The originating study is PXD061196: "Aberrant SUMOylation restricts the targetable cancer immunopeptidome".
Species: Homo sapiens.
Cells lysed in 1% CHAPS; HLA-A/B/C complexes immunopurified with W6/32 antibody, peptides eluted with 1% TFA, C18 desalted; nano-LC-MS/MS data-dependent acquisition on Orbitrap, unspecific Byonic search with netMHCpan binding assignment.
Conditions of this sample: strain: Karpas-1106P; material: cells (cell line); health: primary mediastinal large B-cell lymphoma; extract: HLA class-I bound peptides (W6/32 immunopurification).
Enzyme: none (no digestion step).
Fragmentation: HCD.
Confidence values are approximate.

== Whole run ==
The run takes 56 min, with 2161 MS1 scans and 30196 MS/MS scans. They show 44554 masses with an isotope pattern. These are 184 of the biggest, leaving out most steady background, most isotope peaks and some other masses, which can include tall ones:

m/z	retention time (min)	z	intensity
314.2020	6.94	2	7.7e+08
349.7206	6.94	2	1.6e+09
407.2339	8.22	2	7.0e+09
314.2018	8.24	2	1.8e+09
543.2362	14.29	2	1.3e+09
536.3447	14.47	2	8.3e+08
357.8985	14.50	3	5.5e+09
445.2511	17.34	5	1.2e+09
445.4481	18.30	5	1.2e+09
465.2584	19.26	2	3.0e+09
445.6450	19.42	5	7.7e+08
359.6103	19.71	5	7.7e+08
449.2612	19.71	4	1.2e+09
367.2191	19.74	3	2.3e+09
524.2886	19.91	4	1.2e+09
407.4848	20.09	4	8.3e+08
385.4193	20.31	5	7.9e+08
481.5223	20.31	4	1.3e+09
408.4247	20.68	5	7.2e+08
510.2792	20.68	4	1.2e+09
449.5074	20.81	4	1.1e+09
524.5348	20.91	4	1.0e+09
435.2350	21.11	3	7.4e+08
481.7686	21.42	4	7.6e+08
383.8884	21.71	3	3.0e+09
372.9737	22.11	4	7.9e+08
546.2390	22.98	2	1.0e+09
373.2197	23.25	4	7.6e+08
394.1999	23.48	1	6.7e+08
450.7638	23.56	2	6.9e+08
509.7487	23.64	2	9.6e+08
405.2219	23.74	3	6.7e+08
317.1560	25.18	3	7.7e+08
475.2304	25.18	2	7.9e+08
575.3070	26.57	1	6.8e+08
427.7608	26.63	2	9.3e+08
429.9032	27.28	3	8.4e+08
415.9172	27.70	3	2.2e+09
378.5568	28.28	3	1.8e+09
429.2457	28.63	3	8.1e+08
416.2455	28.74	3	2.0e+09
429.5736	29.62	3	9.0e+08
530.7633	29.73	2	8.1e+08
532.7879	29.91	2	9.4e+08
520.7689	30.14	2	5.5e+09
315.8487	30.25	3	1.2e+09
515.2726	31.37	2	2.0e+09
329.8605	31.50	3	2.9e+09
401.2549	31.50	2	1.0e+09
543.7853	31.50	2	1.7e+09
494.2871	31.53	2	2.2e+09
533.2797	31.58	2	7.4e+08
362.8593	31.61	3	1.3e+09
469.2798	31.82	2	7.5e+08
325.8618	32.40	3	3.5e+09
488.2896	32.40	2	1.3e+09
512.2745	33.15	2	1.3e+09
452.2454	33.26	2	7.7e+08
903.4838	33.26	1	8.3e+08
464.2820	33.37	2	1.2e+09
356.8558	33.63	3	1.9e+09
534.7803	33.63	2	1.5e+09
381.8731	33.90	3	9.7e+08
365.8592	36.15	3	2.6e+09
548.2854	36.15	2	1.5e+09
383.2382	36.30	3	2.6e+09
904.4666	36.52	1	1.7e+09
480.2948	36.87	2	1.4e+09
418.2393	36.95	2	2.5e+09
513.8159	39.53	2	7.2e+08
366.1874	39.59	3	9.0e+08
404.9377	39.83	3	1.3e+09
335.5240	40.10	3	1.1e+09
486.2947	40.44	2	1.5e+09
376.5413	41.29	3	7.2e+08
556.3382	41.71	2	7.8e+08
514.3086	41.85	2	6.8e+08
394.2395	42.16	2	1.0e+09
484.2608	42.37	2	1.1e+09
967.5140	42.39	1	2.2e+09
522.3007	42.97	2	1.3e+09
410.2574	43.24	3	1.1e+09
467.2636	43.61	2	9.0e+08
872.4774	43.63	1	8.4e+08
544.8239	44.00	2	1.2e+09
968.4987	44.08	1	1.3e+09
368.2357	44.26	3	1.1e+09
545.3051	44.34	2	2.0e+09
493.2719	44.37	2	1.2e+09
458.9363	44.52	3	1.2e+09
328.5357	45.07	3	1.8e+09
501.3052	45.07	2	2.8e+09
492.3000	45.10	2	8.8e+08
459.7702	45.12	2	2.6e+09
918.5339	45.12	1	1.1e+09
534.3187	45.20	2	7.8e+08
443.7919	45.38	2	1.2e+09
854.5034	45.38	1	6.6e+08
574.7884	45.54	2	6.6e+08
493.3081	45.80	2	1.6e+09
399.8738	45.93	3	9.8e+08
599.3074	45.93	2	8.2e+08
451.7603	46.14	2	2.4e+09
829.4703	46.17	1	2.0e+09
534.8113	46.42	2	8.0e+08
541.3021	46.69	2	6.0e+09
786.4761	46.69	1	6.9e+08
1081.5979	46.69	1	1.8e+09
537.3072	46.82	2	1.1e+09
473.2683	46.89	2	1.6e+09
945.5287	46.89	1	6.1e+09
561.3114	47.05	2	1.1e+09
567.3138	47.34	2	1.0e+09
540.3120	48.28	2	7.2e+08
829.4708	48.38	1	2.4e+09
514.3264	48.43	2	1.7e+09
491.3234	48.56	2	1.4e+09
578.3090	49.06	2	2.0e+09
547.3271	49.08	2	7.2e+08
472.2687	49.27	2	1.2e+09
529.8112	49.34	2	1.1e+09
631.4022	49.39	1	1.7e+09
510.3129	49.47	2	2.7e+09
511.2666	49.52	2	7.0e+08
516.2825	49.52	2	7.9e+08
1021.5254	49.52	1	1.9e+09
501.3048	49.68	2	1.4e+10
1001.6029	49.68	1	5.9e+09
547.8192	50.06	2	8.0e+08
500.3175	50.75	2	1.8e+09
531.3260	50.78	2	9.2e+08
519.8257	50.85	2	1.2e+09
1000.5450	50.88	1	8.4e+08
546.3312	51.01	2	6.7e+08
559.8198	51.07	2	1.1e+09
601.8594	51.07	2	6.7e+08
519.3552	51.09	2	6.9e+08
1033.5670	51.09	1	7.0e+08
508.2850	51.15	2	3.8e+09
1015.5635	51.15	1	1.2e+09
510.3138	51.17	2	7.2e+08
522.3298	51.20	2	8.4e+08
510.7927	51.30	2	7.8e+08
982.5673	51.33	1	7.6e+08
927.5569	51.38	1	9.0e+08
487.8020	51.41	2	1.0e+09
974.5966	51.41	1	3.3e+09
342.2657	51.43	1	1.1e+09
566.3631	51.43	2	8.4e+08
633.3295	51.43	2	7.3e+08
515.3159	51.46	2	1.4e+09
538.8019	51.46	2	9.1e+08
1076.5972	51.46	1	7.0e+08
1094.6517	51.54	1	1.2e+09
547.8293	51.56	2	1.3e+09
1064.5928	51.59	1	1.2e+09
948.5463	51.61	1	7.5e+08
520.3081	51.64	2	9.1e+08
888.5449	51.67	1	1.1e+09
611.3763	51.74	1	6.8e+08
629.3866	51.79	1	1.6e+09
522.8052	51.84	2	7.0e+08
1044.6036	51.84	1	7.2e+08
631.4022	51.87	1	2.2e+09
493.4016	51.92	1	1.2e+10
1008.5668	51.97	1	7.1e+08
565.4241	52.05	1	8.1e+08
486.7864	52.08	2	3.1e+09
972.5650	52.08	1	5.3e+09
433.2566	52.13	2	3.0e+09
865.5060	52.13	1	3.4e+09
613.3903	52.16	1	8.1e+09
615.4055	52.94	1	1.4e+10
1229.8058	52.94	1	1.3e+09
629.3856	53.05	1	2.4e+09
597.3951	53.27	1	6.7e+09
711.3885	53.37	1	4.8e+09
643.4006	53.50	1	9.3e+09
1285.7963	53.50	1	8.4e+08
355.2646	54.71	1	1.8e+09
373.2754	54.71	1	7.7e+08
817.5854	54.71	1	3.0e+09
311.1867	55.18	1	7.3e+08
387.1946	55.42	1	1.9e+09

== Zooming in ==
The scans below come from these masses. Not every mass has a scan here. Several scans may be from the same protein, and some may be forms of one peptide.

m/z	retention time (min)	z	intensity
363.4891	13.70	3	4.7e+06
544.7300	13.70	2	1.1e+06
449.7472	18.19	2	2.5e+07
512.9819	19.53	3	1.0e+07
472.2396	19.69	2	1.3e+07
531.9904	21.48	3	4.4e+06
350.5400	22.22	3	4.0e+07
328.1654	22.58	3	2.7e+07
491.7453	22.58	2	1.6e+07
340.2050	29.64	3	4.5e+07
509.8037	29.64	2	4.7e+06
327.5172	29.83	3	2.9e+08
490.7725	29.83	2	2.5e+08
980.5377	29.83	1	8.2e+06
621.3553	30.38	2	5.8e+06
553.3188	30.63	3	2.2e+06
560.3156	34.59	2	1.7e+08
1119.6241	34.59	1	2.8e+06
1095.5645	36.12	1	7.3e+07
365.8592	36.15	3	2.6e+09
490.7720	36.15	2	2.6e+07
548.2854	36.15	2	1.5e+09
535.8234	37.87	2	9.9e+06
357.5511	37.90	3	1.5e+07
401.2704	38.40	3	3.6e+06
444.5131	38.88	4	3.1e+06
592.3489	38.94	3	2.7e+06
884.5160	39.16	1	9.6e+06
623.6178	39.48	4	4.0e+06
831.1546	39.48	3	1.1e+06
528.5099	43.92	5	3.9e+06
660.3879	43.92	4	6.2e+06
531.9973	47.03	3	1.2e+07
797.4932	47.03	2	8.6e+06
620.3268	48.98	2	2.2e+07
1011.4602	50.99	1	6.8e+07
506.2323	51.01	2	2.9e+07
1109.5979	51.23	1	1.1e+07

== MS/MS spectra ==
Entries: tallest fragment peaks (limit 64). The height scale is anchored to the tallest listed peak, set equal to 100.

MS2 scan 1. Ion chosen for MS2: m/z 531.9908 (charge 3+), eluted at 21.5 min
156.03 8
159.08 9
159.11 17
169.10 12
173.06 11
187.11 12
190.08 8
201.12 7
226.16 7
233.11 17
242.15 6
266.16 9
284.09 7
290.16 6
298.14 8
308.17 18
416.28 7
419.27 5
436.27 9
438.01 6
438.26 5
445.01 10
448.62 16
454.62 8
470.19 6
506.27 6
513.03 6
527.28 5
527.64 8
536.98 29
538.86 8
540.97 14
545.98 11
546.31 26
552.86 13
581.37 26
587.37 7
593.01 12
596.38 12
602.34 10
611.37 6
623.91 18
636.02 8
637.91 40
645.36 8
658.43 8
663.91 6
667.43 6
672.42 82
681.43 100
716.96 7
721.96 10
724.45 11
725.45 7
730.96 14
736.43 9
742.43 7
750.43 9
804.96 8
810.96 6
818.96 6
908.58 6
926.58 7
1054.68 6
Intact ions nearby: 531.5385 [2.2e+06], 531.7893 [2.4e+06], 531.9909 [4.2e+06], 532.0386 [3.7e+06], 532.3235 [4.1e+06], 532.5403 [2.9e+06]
Suggested sequence: GIHKKVARTIGISVD, 0.99
Peak labels:
ion	m/z
internal SV-28	159.11
internal SV-18	169.10
internal SV	187.11
internal IS	201.12
y2	233.11
internal HK	266.16
b3-18	290.16
b3	308.17
b4	436.27
b10^2+	552.86
b11^2+	581.37
b12^2+	637.91
b13-18^2+	672.42
b13^2+	681.43
b14-18^2+	721.96
b14^2+	730.96

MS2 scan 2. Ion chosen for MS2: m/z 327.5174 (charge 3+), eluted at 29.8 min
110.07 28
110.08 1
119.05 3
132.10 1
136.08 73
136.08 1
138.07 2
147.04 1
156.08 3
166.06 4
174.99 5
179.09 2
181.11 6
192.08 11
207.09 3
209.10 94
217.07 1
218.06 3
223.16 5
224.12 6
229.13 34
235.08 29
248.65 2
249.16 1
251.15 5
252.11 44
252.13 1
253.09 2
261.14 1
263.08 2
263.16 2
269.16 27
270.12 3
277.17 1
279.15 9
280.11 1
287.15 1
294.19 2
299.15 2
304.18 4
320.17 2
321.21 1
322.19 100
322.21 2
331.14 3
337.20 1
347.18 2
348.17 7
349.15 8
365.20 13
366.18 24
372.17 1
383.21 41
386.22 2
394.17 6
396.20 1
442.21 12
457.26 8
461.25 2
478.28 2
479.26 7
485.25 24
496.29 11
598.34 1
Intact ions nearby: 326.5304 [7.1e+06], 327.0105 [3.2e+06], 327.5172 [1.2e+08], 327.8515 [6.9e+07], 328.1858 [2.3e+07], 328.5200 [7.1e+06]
Suggested sequence: AHIYLNHI, 0.99
Peak labels:
ion	m/z
immonium H	110.07
y1	132.10
immonium Y	136.08
a2	181.11
b2	209.10
internal NH-28	224.12
y4^2+	248.65
y2-18	251.15
internal NH	252.11
y2	269.16
a3	294.19
b3-18	304.18
b3	322.19
y3-18	365.20
y3-17	366.18
y3	383.21
a4	457.26
y4-18	478.28
y4-17	479.26
b4	485.25
y4	496.29
b5	598.34

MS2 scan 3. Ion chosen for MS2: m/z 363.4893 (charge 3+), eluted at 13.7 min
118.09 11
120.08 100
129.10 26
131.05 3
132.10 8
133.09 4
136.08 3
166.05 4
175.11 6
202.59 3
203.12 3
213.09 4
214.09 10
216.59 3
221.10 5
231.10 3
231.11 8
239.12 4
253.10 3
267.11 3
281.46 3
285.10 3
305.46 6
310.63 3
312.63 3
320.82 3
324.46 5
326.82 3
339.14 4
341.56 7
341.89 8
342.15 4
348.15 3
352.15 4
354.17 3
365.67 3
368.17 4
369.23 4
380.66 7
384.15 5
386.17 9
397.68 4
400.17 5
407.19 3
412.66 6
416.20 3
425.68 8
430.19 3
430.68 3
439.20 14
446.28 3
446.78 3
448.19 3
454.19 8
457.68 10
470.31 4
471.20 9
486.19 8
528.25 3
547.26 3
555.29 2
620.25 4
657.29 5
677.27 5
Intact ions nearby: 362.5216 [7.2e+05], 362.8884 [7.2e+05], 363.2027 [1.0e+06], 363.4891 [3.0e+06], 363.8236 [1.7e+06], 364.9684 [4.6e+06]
Suggested sequence: FM[+15.9949]HETHDGV, 0.99
Peak labels:
ion	m/z
y1	118.09
immonium F	120.08
y2	175.11
b3^2+	216.59
b2-64	231.11
y7^2+	397.68
b6^2+	400.17
y8-64^2+	439.20
b7^2+	457.68
y8^2+	471.20
b8^2+	486.19
y5	528.25
y6	657.29

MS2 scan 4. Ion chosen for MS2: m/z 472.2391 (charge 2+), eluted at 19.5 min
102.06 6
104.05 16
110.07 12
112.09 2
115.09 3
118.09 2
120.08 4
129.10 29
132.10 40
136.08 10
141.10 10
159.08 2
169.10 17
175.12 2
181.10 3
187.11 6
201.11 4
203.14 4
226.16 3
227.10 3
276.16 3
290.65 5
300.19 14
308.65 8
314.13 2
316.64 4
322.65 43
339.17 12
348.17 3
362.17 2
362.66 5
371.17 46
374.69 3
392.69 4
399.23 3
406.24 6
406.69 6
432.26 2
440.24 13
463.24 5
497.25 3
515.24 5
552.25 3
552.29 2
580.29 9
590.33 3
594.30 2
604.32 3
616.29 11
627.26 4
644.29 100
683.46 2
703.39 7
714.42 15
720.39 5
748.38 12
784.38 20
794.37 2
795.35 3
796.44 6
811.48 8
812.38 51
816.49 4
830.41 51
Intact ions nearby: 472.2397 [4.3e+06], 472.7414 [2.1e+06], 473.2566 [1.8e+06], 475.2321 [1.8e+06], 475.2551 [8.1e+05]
Suggested sequence: M[+15.9949]PRNEPAI, 0.95
Peak labels:
ion	m/z
immonium E	102.06
immonium M	104.05
immonium R-17	112.09
y1	132.10
internal PA-28	141.10
internal PA	169.10
b2-64	181.10
y2	203.14
internal EP	227.10
y3	300.19
b5-17^2+	314.13
b5^2+	322.65
b6-18^2+	362.17
b6-17^2+	362.66
b6^2+	371.17
b7^2+	406.69
precursor-64^2+	440.24
internal PRNE	497.25
b4	515.24
b5-64	580.29
internal PRNEP	594.30
a5	616.29
b5-17	627.26
b5	644.29
b7-64	748.38
a7	784.38
b7-18	794.37
b7-17	795.35
y7	796.44
b7	812.38

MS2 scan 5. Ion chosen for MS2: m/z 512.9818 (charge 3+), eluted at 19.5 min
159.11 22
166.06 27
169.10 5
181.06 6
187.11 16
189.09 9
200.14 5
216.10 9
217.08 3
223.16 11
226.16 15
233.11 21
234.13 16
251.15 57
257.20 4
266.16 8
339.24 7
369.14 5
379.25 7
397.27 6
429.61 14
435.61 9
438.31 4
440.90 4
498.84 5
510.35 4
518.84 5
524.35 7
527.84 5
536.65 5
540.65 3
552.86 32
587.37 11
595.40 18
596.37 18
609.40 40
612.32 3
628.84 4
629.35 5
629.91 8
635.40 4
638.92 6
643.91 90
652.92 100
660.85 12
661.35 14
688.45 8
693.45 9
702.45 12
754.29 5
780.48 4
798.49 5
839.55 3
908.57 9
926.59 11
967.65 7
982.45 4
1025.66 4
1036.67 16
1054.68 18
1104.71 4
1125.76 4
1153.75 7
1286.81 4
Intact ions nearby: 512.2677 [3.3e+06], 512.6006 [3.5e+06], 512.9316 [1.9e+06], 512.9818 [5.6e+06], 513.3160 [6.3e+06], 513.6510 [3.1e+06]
Relative to scan 1, the neutral mass is about 57.03 Da lighter. Shared peaks include scan 1's y2. Moved by the same mass, divided by the ion's charge: scan 1's b3 to 251.15 (b2 here), b4 to 379.25 (b3 here), b10^2+ to 524.35 (b9^2+ here), b11^2+ to 552.86 (b10^2+ here), b12^2+ to 609.40 (b11^2+ here).
Suggested sequence: IHKKVARTIGISVD, 0.99
Peak labels:
ion	m/z
internal SV-28	159.11
internal SV-18	169.10
internal SV	187.11
a2	223.16
y2	233.11
b2	251.15
internal KK	257.20
internal HK	266.16
b3	379.25
b9^2+	524.35
b10^2+	552.86
b11^2+	609.40
b12-18^2+	643.91
b12^2+	652.92
b13-18^2+	693.45
b13^2+	702.45
b10	1104.71
b12-18	1286.81

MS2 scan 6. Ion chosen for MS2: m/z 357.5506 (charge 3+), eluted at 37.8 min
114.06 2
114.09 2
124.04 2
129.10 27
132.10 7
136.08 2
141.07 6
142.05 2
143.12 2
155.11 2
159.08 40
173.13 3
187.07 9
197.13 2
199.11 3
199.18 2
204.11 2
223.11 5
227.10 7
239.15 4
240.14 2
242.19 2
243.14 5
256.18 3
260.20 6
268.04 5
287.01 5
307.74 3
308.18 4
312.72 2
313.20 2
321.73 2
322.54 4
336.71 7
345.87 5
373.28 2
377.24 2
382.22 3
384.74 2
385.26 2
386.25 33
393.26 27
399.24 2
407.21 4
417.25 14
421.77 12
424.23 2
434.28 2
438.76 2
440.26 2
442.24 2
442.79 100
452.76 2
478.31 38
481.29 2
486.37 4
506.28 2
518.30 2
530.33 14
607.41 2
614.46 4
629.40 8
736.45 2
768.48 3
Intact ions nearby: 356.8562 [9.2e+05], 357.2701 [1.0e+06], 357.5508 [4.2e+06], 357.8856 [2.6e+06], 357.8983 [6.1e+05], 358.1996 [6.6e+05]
Suggested sequence: DAVRVLREI, 0.99
Peak labels:
ion	m/z
y1-18	114.09
y1	132.10
a2	159.08
b2	187.07
y2-18	243.14
internal VR	256.18
y6-17^2+	384.74
y6^2+	393.26
y3-18	399.24
y3	417.25
b4-18	424.23
y7-17^2+	434.28
b4	442.24
y7^2+	442.79
y8^2+	478.31
y4	530.33
y5	629.40
y6-17	768.48

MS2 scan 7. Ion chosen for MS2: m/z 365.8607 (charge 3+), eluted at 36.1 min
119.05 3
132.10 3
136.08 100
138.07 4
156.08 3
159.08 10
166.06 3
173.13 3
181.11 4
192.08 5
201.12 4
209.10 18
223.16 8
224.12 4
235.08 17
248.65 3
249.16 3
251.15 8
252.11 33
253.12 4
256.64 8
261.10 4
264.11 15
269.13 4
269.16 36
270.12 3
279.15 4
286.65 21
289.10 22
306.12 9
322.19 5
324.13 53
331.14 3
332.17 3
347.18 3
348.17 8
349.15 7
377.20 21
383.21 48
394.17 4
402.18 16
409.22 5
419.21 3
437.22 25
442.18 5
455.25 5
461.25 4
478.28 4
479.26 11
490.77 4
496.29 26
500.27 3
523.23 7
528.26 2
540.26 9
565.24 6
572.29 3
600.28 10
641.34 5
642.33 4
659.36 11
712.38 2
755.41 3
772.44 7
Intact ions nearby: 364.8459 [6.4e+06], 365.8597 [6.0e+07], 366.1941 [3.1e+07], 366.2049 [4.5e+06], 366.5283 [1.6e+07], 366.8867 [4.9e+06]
Relative to scan 2, the neutral mass is about 115.03 Da heavier. Recurring here: scan 2's y1, y2, y3, y4 and y4^2+. Moved by the same mass: that scan's b2 to 324.13 (b3 here), b3 to 437.22 (b4 here), b4 to 600.28 (b5 here).
Suggested sequence: DAHIYLNHI, 0.99
Peak labels:
ion	m/z
y1	132.10
immonium Y	136.08
a2	159.08
internal AH-28	181.11
internal AH	209.10
internal NH-28	224.12
y4^2+	248.65
y2-18	251.15
internal NH	252.11
y2	269.16
b3-18	306.12
internal AHI	322.19
b3	324.13
y3	383.21
a4	409.22
b4-18	419.21
b4	437.22
y7^2+	455.25
y4-18	478.28
y4-17	479.26
y8^2+	490.77
y4	496.29
internal YLNH	528.26
a5	572.29
b5	600.28
y5-17	642.33
y5	659.36
y6-17	755.41
y6	772.44

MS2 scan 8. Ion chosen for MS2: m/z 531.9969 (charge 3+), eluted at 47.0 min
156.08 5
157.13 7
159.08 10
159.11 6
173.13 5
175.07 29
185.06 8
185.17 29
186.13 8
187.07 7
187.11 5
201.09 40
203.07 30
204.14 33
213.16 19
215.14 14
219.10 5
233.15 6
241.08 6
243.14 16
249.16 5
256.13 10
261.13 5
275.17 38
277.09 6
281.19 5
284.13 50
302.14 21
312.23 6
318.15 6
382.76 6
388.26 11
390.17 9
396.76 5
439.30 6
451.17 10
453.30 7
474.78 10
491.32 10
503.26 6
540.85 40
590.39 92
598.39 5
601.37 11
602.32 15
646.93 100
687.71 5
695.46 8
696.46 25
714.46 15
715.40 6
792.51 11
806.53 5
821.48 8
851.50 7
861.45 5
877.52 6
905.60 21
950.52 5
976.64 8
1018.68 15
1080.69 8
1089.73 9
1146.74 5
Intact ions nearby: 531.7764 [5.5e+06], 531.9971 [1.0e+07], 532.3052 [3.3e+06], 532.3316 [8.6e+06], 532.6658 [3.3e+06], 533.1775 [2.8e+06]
Suggested sequence: DSVIVVLRNPLIAGK, 0.99
Peak labels:
ion	m/z
a2	175.07
b2-18	185.06
internal VI-28	185.17
y2-18	186.13
y2-17	187.11
b2	203.07
y2	204.14
internal VI	213.16
y3	275.17
b3-18	284.13
b3	302.14
internal VIV	312.23
y4	388.26
y9^2+	491.32
y10^2+	540.85
y11^2+	590.39
y6	598.39
y12^2+	646.93
y13^2+	696.46
y10	1080.69

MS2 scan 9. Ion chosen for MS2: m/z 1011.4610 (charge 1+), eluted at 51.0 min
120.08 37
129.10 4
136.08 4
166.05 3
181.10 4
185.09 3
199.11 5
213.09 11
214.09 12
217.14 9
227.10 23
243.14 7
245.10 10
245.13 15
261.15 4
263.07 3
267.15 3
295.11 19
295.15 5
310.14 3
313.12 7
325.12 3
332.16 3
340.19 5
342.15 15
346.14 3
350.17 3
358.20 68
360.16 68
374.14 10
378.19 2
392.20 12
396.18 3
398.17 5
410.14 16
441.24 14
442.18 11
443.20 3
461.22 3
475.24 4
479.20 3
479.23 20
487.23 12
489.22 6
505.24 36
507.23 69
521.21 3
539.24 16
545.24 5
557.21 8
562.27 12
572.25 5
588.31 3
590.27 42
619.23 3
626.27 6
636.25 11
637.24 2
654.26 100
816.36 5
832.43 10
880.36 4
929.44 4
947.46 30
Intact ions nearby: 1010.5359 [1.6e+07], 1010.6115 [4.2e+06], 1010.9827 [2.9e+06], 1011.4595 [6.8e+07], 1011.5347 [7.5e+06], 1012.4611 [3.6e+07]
Suggested sequence: DPFFM[+15.9949]PEI, 0.99
Peak labels:
ion	m/z
immonium F	120.08
a2	185.09
internal PE-28	199.11
b2	213.09
internal PF-28	217.14
internal PE	227.10
y2-18	243.14
internal M[+15.9949]P	245.10
internal PF	245.13
y2	261.15
internal FF-28	267.15
internal FM[+15.9949]	295.11
internal FF	295.15
a3	332.16
y3-18	340.19
y3	358.20
b3	360.16
internal M[+15.9949]PE	374.14
internal PFF	392.20
y4-64	441.24
internal FFM[+15.9949]	442.18
a4	479.23
y4-18	487.23
b4-18	489.22
y4	505.24
b4	507.23
internal FM[+15.9949]PE	521.21
internal PFFM[+15.9949]	539.24
y5-64	588.31
b5-64	590.27
a5	626.27
b5-18	636.25
b5	654.26
b7-64	816.36
y7-64	832.43
b7	880.36
precursor-64	947.46

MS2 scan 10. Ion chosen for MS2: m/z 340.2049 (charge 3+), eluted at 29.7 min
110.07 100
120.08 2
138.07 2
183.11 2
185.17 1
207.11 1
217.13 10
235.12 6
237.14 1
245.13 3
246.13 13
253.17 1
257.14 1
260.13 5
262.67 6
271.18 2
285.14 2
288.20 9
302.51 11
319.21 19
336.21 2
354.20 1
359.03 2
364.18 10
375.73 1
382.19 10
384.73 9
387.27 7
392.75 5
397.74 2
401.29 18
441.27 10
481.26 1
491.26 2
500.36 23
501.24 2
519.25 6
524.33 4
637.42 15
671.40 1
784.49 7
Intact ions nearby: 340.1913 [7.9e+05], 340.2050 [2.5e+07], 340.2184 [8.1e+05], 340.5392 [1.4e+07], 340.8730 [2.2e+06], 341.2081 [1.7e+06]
Suggested sequence: HPFHVIRI, 0.99
Peak labels:
ion	m/z
immonium H	110.07
immonium F	120.08
internal PF-28	217.13
b2	235.12
internal HV	237.14
internal PF	245.13
internal FH-28	257.14
b4^2+	260.13
y2-17	271.18
internal FH	285.14
y2	288.20
y5^2+	319.21
a3	354.20
b3-18	364.18
b3	382.19
y6^2+	392.75
y3	401.29
y7^2+	441.27
internal PFHV	481.26
a4	491.26
y4	500.36
b4-18	501.24
b4	519.25
y5	637.42
y6	784.49

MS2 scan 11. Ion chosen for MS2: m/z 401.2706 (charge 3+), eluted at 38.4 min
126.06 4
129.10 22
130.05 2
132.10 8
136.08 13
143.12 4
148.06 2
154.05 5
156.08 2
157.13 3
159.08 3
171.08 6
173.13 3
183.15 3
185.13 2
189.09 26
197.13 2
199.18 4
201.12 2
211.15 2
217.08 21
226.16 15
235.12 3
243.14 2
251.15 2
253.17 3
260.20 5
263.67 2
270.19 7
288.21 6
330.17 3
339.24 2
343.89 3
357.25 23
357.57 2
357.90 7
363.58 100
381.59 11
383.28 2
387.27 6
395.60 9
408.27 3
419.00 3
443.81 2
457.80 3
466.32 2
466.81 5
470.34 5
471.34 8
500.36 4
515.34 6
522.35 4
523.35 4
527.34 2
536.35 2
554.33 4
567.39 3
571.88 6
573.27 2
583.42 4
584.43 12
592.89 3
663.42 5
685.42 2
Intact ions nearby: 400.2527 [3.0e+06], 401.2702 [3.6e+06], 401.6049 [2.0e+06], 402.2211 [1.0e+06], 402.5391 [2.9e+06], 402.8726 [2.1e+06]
Suggested sequence: RLLRYIVRL, 0.99
Peak labels:
ion	m/z
y1	132.10
immonium Y	136.08
b2-17	253.17
b2	270.19
y2	288.21
b3	383.28
y3	387.27
precursor-17^3+	395.60
b6^2+	408.27
b7^2+	457.80
y7^2+	466.81
y4	500.36
b4-17	522.35
y8^2+	523.35
b8-17^2+	527.34
y5	663.42
b5-17	685.42

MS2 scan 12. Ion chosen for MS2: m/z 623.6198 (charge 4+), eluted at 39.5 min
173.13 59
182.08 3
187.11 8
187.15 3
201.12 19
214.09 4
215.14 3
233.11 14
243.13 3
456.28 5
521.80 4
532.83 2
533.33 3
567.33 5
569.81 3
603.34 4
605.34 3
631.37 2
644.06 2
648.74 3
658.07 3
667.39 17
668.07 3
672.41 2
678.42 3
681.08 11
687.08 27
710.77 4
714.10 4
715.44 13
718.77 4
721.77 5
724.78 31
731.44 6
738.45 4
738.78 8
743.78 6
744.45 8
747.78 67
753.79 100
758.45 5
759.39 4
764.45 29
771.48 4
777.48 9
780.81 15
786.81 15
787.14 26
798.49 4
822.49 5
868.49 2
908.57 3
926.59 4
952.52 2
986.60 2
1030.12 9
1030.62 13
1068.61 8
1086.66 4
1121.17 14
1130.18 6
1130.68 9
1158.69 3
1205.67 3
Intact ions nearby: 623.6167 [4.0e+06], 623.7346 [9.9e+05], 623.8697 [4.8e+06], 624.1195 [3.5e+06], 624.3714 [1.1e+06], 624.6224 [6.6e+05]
Relative to scan 1, the neutral mass is about 897.50 Da heavier. Recurring here: that scan's y2. Moved by the same mass, divided by the ion's charge: that scan's b3 to 1205.67 (b11 here), b11^2+ to 1030.12 (b19^2+ here), b12^2+ to 1086.66 (b20^2+ here), b13^2+ to 1130.18 (b21^2+ here).
Suggested sequence: SLEELRVAGIHKKVARTIGISVD, 0.99
Peak labels:
ion	m/z
a2	173.13
internal SV	187.11
internal TI-28	187.15
b2	201.12
internal TI	215.14
y2	233.11
internal LE	243.13
y6	603.34
b12^2+	667.39
b18^3+	668.07
y19^3+	678.42
b19^3+	687.08
b20^3+	724.78
b13^2+	731.44
b21^3+	753.79
y21^3+	764.45
b22^3+	786.81
b22^3+ isotope	787.14
b19^2+	1030.12
b19^2+ isotope	1030.62
b10	1068.61
b20^2+	1086.66
b21-18^2+	1121.17
b21^2+	1130.18
b21^2+ isotope	1130.68
y11	1158.69
b11	1205.67

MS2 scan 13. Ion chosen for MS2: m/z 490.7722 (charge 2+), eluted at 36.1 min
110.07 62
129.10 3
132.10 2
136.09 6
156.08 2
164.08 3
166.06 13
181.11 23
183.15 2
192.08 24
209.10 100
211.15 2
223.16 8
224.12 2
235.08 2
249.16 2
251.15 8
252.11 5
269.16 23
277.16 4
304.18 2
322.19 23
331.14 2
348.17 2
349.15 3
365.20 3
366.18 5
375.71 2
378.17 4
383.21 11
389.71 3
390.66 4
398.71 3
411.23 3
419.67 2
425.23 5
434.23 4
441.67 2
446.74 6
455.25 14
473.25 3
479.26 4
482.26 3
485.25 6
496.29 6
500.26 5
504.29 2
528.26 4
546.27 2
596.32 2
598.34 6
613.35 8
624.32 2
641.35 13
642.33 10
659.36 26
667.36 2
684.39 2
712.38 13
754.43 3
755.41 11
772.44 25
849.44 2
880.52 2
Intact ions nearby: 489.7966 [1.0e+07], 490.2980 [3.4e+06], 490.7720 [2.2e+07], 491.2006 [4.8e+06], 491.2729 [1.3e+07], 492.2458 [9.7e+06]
Same neutral mass as scan 2, at another charge, but 6 min later. Shared peaks include that scan's b2, b3, b4, b5, y1, y2, y3 and y4.
Suggested sequence: AHIYLNHI, 0.99
Peak labels:
ion	m/z
immonium H	110.07
y1	132.10
a2	181.11
b2	209.10
internal NH-28	224.12
internal IY-28	249.16
y2-18	251.15
internal NH	252.11
y2	269.16
internal IY	277.16
b3-18	304.18
b3	322.19
y3-18	365.20
y3-17	366.18
y3	383.21
b7^2+	425.23
y7-17^2+	446.74
y7^2+	455.25
y4-17	479.26
precursor-17^2+	482.26
b4	485.25
y4	496.29
internal IYLN	504.29
internal YLNH	528.26
b5	598.34
y5-17	642.33
y5	659.36
a6	684.39
b6	712.38
y6-17	755.41
y6	772.44
b7	849.44

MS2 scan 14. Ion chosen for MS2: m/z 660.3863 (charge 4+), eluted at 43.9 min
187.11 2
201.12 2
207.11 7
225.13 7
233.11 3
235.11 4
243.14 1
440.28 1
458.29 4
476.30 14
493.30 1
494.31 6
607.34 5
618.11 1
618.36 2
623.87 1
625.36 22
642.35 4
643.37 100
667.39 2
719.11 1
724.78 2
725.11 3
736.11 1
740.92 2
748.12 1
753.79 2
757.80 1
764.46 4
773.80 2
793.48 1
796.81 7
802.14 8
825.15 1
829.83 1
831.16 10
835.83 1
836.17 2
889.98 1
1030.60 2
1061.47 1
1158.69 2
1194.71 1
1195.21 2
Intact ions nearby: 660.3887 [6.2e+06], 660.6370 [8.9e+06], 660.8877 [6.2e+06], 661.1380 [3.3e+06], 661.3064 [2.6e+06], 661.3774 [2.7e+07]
Against scan 12, the neutral mass is about 147.07 Da heavier. Shared peaks include that scan's y2, y11 and y21^3+. Shifted by that mass, divided by the ion's charge: scan 12's b12^2+ to 740.92 (b13^2+ here), b19^3+ to 736.11 (b20^3+ here), b20^3+ to 773.80 (b21^3+ here), b22^3+ to 835.83 (b23^3+ here).
Suggested sequence: FSLEELRVAGIHKKVARTIGISVD, 0.90
Peak labels:
ion	m/z
a2	207.11
y2	233.11
b2	235.11
b20^3+	736.11
b13^2+	740.92
y21^3+	764.46
b21^3+	773.80
y22^3+	802.14
y23^3+	831.16
b23^3+	835.83
b23^3+ isotope	836.17
y10	1030.60
y11	1158.69
b22-18^2+	1194.71
b22-17^2+	1195.21

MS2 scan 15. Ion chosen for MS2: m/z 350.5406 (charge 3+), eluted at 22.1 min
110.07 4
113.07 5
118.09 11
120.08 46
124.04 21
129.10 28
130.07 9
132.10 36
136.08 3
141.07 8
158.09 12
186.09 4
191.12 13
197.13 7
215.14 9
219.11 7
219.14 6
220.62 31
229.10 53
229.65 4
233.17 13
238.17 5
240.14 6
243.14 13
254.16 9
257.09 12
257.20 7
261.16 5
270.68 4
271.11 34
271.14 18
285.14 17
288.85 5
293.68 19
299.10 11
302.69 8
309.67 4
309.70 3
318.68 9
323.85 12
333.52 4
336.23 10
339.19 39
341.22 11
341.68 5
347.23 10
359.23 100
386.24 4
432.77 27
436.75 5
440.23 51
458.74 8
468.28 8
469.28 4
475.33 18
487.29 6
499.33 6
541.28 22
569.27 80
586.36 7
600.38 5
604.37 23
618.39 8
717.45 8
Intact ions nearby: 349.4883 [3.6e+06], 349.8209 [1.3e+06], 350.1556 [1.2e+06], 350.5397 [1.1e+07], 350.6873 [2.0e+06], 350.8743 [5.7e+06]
Suggested sequence: NAFLEKKTV, 0.99
Peak labels:
ion	m/z
y1	118.09
immonium F	120.08
a2	158.09
b2	186.09
y2	219.14
y4-17^2+	229.65
y4^2+	238.17
y7^3+	288.85
y5-18^2+	293.68
y5^2+	302.69
y3	347.23
y6^2+	359.23
internal EKK	386.24
y7^2+	432.77
y8^2+	468.28
y4	475.33
internal EKKT	487.29
internal LEKK	499.33
y5-18	586.36
y5	604.37
y6	717.45

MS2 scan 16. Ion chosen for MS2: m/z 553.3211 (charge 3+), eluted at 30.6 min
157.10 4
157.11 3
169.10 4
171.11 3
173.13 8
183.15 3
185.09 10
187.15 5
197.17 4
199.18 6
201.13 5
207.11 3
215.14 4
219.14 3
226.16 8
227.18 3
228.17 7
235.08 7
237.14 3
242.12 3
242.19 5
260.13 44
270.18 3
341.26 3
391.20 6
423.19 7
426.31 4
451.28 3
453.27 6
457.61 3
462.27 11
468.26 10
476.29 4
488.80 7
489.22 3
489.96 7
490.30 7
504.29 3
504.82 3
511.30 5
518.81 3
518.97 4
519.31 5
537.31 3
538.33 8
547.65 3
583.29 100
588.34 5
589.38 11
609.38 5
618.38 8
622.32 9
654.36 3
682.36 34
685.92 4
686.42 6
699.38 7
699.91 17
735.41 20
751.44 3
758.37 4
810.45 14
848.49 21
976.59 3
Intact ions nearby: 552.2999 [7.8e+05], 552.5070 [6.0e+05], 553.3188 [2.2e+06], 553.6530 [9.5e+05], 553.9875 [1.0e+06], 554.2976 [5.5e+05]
Suggested sequence: RPVDDVKIIKAYPSG, 0.90
Peak labels:
ion	m/z
internal PS-28	157.10
internal PS	185.09
internal II-28	199.18
internal II	227.18
internal VK	228.17
b2-17	237.14
y3-18	242.12
internal KI	242.19
y3	260.13
internal VKI	341.26
y4	423.19
internal IIKA	426.31
b8-18^2+	453.27
b8^2+	462.27
b4	468.26
internal IKAY	476.29
y9^2+	488.80
b9^2+	518.81
y10^2+	538.33
precursor-17^3+	547.65
b5	583.29
b11-18^2+	609.38
b11^2+	618.38
y6	622.32
a6	654.36
b6	682.36
b12^2+	699.91
y7	735.41
b7	810.45
y8	848.49
y9	976.59

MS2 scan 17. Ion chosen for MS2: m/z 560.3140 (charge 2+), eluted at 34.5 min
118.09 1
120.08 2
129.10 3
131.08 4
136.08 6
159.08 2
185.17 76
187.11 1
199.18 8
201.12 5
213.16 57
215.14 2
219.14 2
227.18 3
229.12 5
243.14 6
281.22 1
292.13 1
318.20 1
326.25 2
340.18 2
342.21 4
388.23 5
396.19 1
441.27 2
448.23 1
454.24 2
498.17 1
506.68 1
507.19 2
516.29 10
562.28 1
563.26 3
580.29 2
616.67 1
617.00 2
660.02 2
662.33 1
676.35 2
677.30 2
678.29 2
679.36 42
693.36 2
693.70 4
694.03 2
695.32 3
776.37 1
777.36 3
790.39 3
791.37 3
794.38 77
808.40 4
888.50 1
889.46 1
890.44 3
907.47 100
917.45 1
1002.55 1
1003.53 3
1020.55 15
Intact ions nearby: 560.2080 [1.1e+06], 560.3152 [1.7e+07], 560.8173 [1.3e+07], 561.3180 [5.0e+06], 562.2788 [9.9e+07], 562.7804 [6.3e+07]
Suggested sequence: VLIDYQRNV, 0.99
Peak labels:
ion	m/z
y1	118.09
immonium Y	136.08
a2	185.17
internal LI-28	199.18
internal ID-28	201.12
b2	213.16
internal LI	227.18
internal ID	229.12
internal YQ	292.13
b3	326.25
y5^2+	340.18
internal LID	342.21
y3	388.23
b4	441.27
internal YQR	448.23
y7^2+	454.24
y4	516.29
internal YQRN	562.28
internal DYQR	563.26
y5-17	662.33
y5	679.36
y6-18	776.37
y6-17	777.36
y6	794.38
b7	888.50
y7-18	889.46
y7-17	890.44
y7	907.47
b8	1002.55
y8-17	1003.53
y8	1020.55

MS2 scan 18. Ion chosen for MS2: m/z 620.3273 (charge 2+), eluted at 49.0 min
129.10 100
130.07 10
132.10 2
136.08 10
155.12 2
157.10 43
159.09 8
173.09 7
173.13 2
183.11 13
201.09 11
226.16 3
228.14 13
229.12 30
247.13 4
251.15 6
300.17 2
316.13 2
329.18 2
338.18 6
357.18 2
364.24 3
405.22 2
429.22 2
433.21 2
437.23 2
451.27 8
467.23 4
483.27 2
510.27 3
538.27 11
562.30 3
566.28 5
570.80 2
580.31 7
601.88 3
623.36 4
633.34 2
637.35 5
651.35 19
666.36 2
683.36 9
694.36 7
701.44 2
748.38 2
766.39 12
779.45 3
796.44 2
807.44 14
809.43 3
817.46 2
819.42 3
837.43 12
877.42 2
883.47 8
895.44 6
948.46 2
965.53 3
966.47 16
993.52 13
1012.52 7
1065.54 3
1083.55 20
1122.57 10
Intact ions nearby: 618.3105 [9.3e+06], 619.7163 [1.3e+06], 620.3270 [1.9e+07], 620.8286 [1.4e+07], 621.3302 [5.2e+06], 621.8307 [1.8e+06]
Suggested sequence: GVAESIHLWEV, 0.99
Peak labels:
ion	m/z
a2	129.10
b2	157.10
immonium W	159.09
internal AE-28	173.09
internal AE	201.09
b3	228.14
y2-18	229.12
y2	247.13
internal IH	251.15
internal LW	300.17
internal WE	316.13
a4	329.18
internal SIH	338.18
b4	357.18
internal IHL	364.24
internal LWE	429.22
y3	433.21
internal HLW	437.23
internal SIHL	451.27
internal ESIH	467.23
internal HLWE	566.28
a7	666.36
y5	683.36
b7	694.36
a8	779.45
y6	796.44
b8	807.44
y7	883.47
a9	965.53
b9	993.52
y8	1012.52
y9-18	1065.54
y9	1083.55
b10	1122.57

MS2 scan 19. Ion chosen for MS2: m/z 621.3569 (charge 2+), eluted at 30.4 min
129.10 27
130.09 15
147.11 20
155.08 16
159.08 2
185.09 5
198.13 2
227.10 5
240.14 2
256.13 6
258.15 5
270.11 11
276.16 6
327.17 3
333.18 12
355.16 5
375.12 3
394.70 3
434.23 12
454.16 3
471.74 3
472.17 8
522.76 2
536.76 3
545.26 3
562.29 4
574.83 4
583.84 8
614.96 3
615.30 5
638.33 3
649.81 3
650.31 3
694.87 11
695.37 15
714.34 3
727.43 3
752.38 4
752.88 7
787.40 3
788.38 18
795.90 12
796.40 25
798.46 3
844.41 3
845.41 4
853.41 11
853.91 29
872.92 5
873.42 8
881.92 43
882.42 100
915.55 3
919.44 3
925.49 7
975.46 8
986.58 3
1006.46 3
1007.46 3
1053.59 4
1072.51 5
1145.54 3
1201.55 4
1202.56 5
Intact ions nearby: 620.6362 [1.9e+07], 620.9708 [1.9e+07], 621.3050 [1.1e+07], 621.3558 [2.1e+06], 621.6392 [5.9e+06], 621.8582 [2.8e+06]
Suggested sequence: [+42.0106]-AAAAASRGVGAKLG, 0.90
Peak labels:
ion	m/z
b2	185.09
b3	256.13
b4	327.17
b13-18^2+	574.83
b13^2+	583.84
y10	915.55
b11	925.49
y11	986.58
b12	1053.59

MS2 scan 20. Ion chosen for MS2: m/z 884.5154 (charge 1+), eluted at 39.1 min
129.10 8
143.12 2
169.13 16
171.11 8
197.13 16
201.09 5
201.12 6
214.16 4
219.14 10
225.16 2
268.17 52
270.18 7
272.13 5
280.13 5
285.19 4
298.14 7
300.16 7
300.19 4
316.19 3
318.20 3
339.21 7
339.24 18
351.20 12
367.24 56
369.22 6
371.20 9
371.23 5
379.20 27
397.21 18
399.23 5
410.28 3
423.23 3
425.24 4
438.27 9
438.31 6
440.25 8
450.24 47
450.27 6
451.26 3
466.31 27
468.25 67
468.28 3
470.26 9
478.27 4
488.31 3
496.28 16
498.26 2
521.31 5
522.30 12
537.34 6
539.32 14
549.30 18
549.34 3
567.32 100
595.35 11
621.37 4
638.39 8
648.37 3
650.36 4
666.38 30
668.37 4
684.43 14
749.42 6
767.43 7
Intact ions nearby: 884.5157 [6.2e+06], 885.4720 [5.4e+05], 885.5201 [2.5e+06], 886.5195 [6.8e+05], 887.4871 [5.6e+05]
Suggested sequence: EAPVAVVTV, 0.98
Peak labels:
ion	m/z
internal VA-28	143.12
internal PV-28	169.13
internal VA	171.11
internal PV	197.13
b2	201.09
y2-18	201.12
y2	219.14
internal APV	268.17
internal VAV	270.18
b3	298.14
y3-18	300.19
y3	318.20
internal APVA	339.21
internal PVAV	367.24
a4	369.22
internal AVVT	371.23
b4-18	379.20
b4	397.21
a5	440.25
b5-18	450.24
internal PVAVV	466.31
b5	468.25
y5	488.31
a6	539.32
b6-18	549.30
b6	567.32
a7	638.39
b7-18	648.37
b7	666.38
y7	684.43
b8-18	749.42
b8	767.43

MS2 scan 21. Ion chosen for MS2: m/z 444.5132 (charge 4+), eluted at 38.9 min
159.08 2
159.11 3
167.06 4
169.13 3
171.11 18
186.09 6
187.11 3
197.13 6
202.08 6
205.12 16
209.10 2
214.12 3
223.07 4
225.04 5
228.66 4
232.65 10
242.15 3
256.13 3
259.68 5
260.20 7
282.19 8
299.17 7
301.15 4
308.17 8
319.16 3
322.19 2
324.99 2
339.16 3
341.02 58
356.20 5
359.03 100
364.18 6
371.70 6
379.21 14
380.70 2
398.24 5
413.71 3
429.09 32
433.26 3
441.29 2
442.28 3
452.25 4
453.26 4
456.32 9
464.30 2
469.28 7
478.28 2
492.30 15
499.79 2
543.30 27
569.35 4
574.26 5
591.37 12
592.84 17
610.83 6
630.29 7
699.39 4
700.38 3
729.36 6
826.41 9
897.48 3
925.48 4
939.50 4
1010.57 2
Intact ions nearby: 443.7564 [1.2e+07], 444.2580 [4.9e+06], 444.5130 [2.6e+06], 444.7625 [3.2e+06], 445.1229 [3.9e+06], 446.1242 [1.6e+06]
Suggested sequence: GLHAIVVSDRDGVPVIK, 0.99
Peak labels:
ion	m/z
b2	171.11
y4^2+	228.66
y2	260.20
b3	308.17
internal LHA	322.19
b4	379.21
y4	456.32
a5	464.30
b5	492.30
y9^2+	499.79
y10^2+	543.30
b6	591.37
y11^2+	592.84
b12^2+	610.83
b14-17^2+	700.38

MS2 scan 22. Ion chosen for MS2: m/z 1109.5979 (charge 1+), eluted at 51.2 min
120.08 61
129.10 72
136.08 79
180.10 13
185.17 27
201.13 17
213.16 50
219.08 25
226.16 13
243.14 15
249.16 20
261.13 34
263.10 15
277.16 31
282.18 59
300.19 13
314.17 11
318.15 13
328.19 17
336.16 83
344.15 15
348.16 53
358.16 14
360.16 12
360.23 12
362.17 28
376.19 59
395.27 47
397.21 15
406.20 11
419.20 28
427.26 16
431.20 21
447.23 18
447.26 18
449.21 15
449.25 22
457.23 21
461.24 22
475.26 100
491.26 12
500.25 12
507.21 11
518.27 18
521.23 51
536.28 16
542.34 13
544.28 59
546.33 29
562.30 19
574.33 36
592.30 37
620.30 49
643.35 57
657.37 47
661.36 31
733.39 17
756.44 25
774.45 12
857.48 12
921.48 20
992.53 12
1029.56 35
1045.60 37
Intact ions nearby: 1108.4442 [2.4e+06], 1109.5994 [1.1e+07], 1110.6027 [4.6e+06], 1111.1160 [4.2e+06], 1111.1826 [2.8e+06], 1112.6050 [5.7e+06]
Suggested sequence: VLFDVSIM[+15.9949]AV, 0.99
Peak labels:
ion	m/z
immonium F	120.08
a2	185.17
b2	213.16
internal VSI-18	282.18
internal VSI	300.19
y3-18	318.15
y3	336.16
internal SIM[+15.9949]	348.16
b3	360.23
internal FDV	362.17
internal LFD	376.19
internal SIM[+15.9949]A	419.20
internal VSIM[+15.9949]	447.23
a4	447.26
internal FDVS	449.21
y4	449.25
b4	475.26
y5-18	518.27
y5	536.28
a5	546.33
b5	574.33
b6-18	643.35
b6	661.36
b7-18	756.44
b7	774.45
b8-64	857.48
b8	921.48
b9	992.53
precursor-64	1045.60

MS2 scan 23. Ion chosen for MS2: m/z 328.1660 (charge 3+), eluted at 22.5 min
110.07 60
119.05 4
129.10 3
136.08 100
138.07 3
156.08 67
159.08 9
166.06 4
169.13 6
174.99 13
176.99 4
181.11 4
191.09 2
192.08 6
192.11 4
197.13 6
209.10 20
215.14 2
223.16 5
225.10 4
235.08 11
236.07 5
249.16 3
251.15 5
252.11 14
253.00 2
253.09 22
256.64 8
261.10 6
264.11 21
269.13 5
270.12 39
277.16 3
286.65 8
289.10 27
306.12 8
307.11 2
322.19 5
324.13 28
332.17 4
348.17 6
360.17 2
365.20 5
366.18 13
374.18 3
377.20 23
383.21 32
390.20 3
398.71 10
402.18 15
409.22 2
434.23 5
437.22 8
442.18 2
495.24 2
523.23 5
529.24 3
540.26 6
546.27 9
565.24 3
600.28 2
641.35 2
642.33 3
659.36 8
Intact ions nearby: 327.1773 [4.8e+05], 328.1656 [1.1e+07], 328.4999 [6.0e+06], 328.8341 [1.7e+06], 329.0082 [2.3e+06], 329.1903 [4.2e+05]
Compared with scan 7, the neutral mass is about 113.08 Da lighter. Recurring here: scan 7's b3, b4 and b5. Shifted by that mass, divided by the ion's charge: that scan's y2 to 156.08 (y1 here), y3 to 270.12 (y2 here), y4 to 383.21 (y3 here), y4^2+ to 192.11 (y3^2+ here), y5 to 546.27 (y4 here).
Suggested sequence: DAHIYLNH, 0.99
Peak labels:
ion	m/z
immonium H	110.07
immonium Y	136.08
y1-18	138.07
y1	156.08
a2	159.08
internal AH-28	181.11
y3^2+	192.11
internal AH	209.10
internal HI-28	223.16
internal IY-28	249.16
internal HI	251.15
y2-18	252.11
y2-17	253.09
y2	270.12
internal IY	277.16
b3-18	306.12
internal AHI	322.19
b3	324.13
y3-18	365.20
y3-17	366.18
y3	383.21
y6-17^2+	390.20
y6^2+	398.71
a4	409.22
y7^2+	434.23
b4	437.22
y4-17	529.24
y4	546.27
b5	600.28
y5-17	642.33
y5	659.36

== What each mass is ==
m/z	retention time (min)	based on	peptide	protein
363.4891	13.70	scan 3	FM[+15.9949]HETHDGV	XPO1
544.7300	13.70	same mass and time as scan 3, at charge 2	FM[+15.9949]HETHDGV	XPO1
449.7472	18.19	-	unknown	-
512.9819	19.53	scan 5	IHKKVARTIGISVD	RPL13
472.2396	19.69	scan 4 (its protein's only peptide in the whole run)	M[+15.9949]PRNEPAI	FBXL18 (rests on one peptide)
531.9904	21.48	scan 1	GIHKKVARTIGISVD	RPL13
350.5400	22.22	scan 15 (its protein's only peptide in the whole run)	NAFLEKKTV	MPHOSPH8 (rests on one peptide)
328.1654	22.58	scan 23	DAHIYLNH	TYMS
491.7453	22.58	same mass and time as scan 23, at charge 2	DAHIYLNH	TYMS
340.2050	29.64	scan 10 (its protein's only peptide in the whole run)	HPFHVIRI	RPL10L (or a close relative) (rests on one peptide)
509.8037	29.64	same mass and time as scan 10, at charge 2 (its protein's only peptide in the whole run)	HPFHVIRI	RPL10L (or a close relative) (rests on one peptide)
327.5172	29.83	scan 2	AHIYLNHI	TYMS
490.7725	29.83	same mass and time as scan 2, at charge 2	AHIYLNHI	TYMS
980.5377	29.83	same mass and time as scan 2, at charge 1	AHIYLNHI	TYMS
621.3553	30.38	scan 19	[+42.0106]-AAAAASRGVGAKLG	NDUFA2
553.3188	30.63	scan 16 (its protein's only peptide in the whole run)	RPVDDVKIIKAYPSG	PPIL1 (rests on one peptide)
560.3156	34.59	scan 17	VLIDYQRNV	XPO1
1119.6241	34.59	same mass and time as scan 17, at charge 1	VLIDYQRNV	XPO1
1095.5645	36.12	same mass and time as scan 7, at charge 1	DAHIYLNHI	TYMS
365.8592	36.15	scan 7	DAHIYLNHI	TYMS
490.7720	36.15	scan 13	AHIYLNHI	TYMS
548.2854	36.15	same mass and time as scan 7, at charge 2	DAHIYLNHI	TYMS
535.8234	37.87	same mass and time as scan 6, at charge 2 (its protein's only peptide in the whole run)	DAVRVLREI	DVL3 (or a close relative) (rests on one peptide)
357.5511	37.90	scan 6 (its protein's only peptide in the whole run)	DAVRVLREI	DVL3 (or a close relative) (rests on one peptide)
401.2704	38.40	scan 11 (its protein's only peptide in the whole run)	RLLRYIVRL	BCL2L11 (rests on one peptide)
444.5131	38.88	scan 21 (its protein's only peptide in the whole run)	GLHAIVVSDRDGVPVIK	LAMTOR3 (rests on one peptide)
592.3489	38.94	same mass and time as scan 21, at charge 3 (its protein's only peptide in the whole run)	GLHAIVVSDRDGVPVIK	LAMTOR3 (rests on one peptide)
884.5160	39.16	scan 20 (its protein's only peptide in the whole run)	EAPVAVVTV	TBC1D10B (rests on one peptide)
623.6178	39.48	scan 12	SLEELRVAGIHKKVARTIGISVD	RPL13
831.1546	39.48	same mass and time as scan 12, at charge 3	SLEELRVAGIHKKVARTIGISVD	RPL13
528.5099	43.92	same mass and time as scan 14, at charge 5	FSLEELRVAGIHKKVARTIGISVD	RPL13
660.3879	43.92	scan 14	FSLEELRVAGIHKKVARTIGISVD	RPL13
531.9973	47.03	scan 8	DSVIVVLRNPLIAGK	SNRPD2
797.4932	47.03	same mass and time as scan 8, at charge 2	DSVIVVLRNPLIAGK	SNRPD2
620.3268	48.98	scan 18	GVAESIHLWEV	WDR18
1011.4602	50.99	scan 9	DPFFM[+15.9949]PEI	ZC3HAV1
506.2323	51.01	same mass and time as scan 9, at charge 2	DPFFM[+15.9949]PEI	ZC3HAV1
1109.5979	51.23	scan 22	VLFDVSIM[+15.9949]AV	WDR18

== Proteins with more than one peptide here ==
- Scans 1, 5, 12 and 14: 4 peptides of Large ribosomal subunit protein eL13 (RPL13, P26373). These scans cover residues 76-99 of its 211 residues.
- Scans 2, 7, 13 and 23: 3 peptides of Thymidylate synthase (TYMS, P04818). These scans cover residues 254-262 of its 313 residues.
- Scans 3 and 17: 2 peptides of Exportin-1 (XPO1, O14980). These scans cover residues 572-580 and 784-792 of its 1071 residues.
- Scans 18 and 22: 2 peptides of WD repeat-containing protein 18 (WDR18, Q9BV38). These scans cover residues 98-108 and 212-221 of its 432 residues.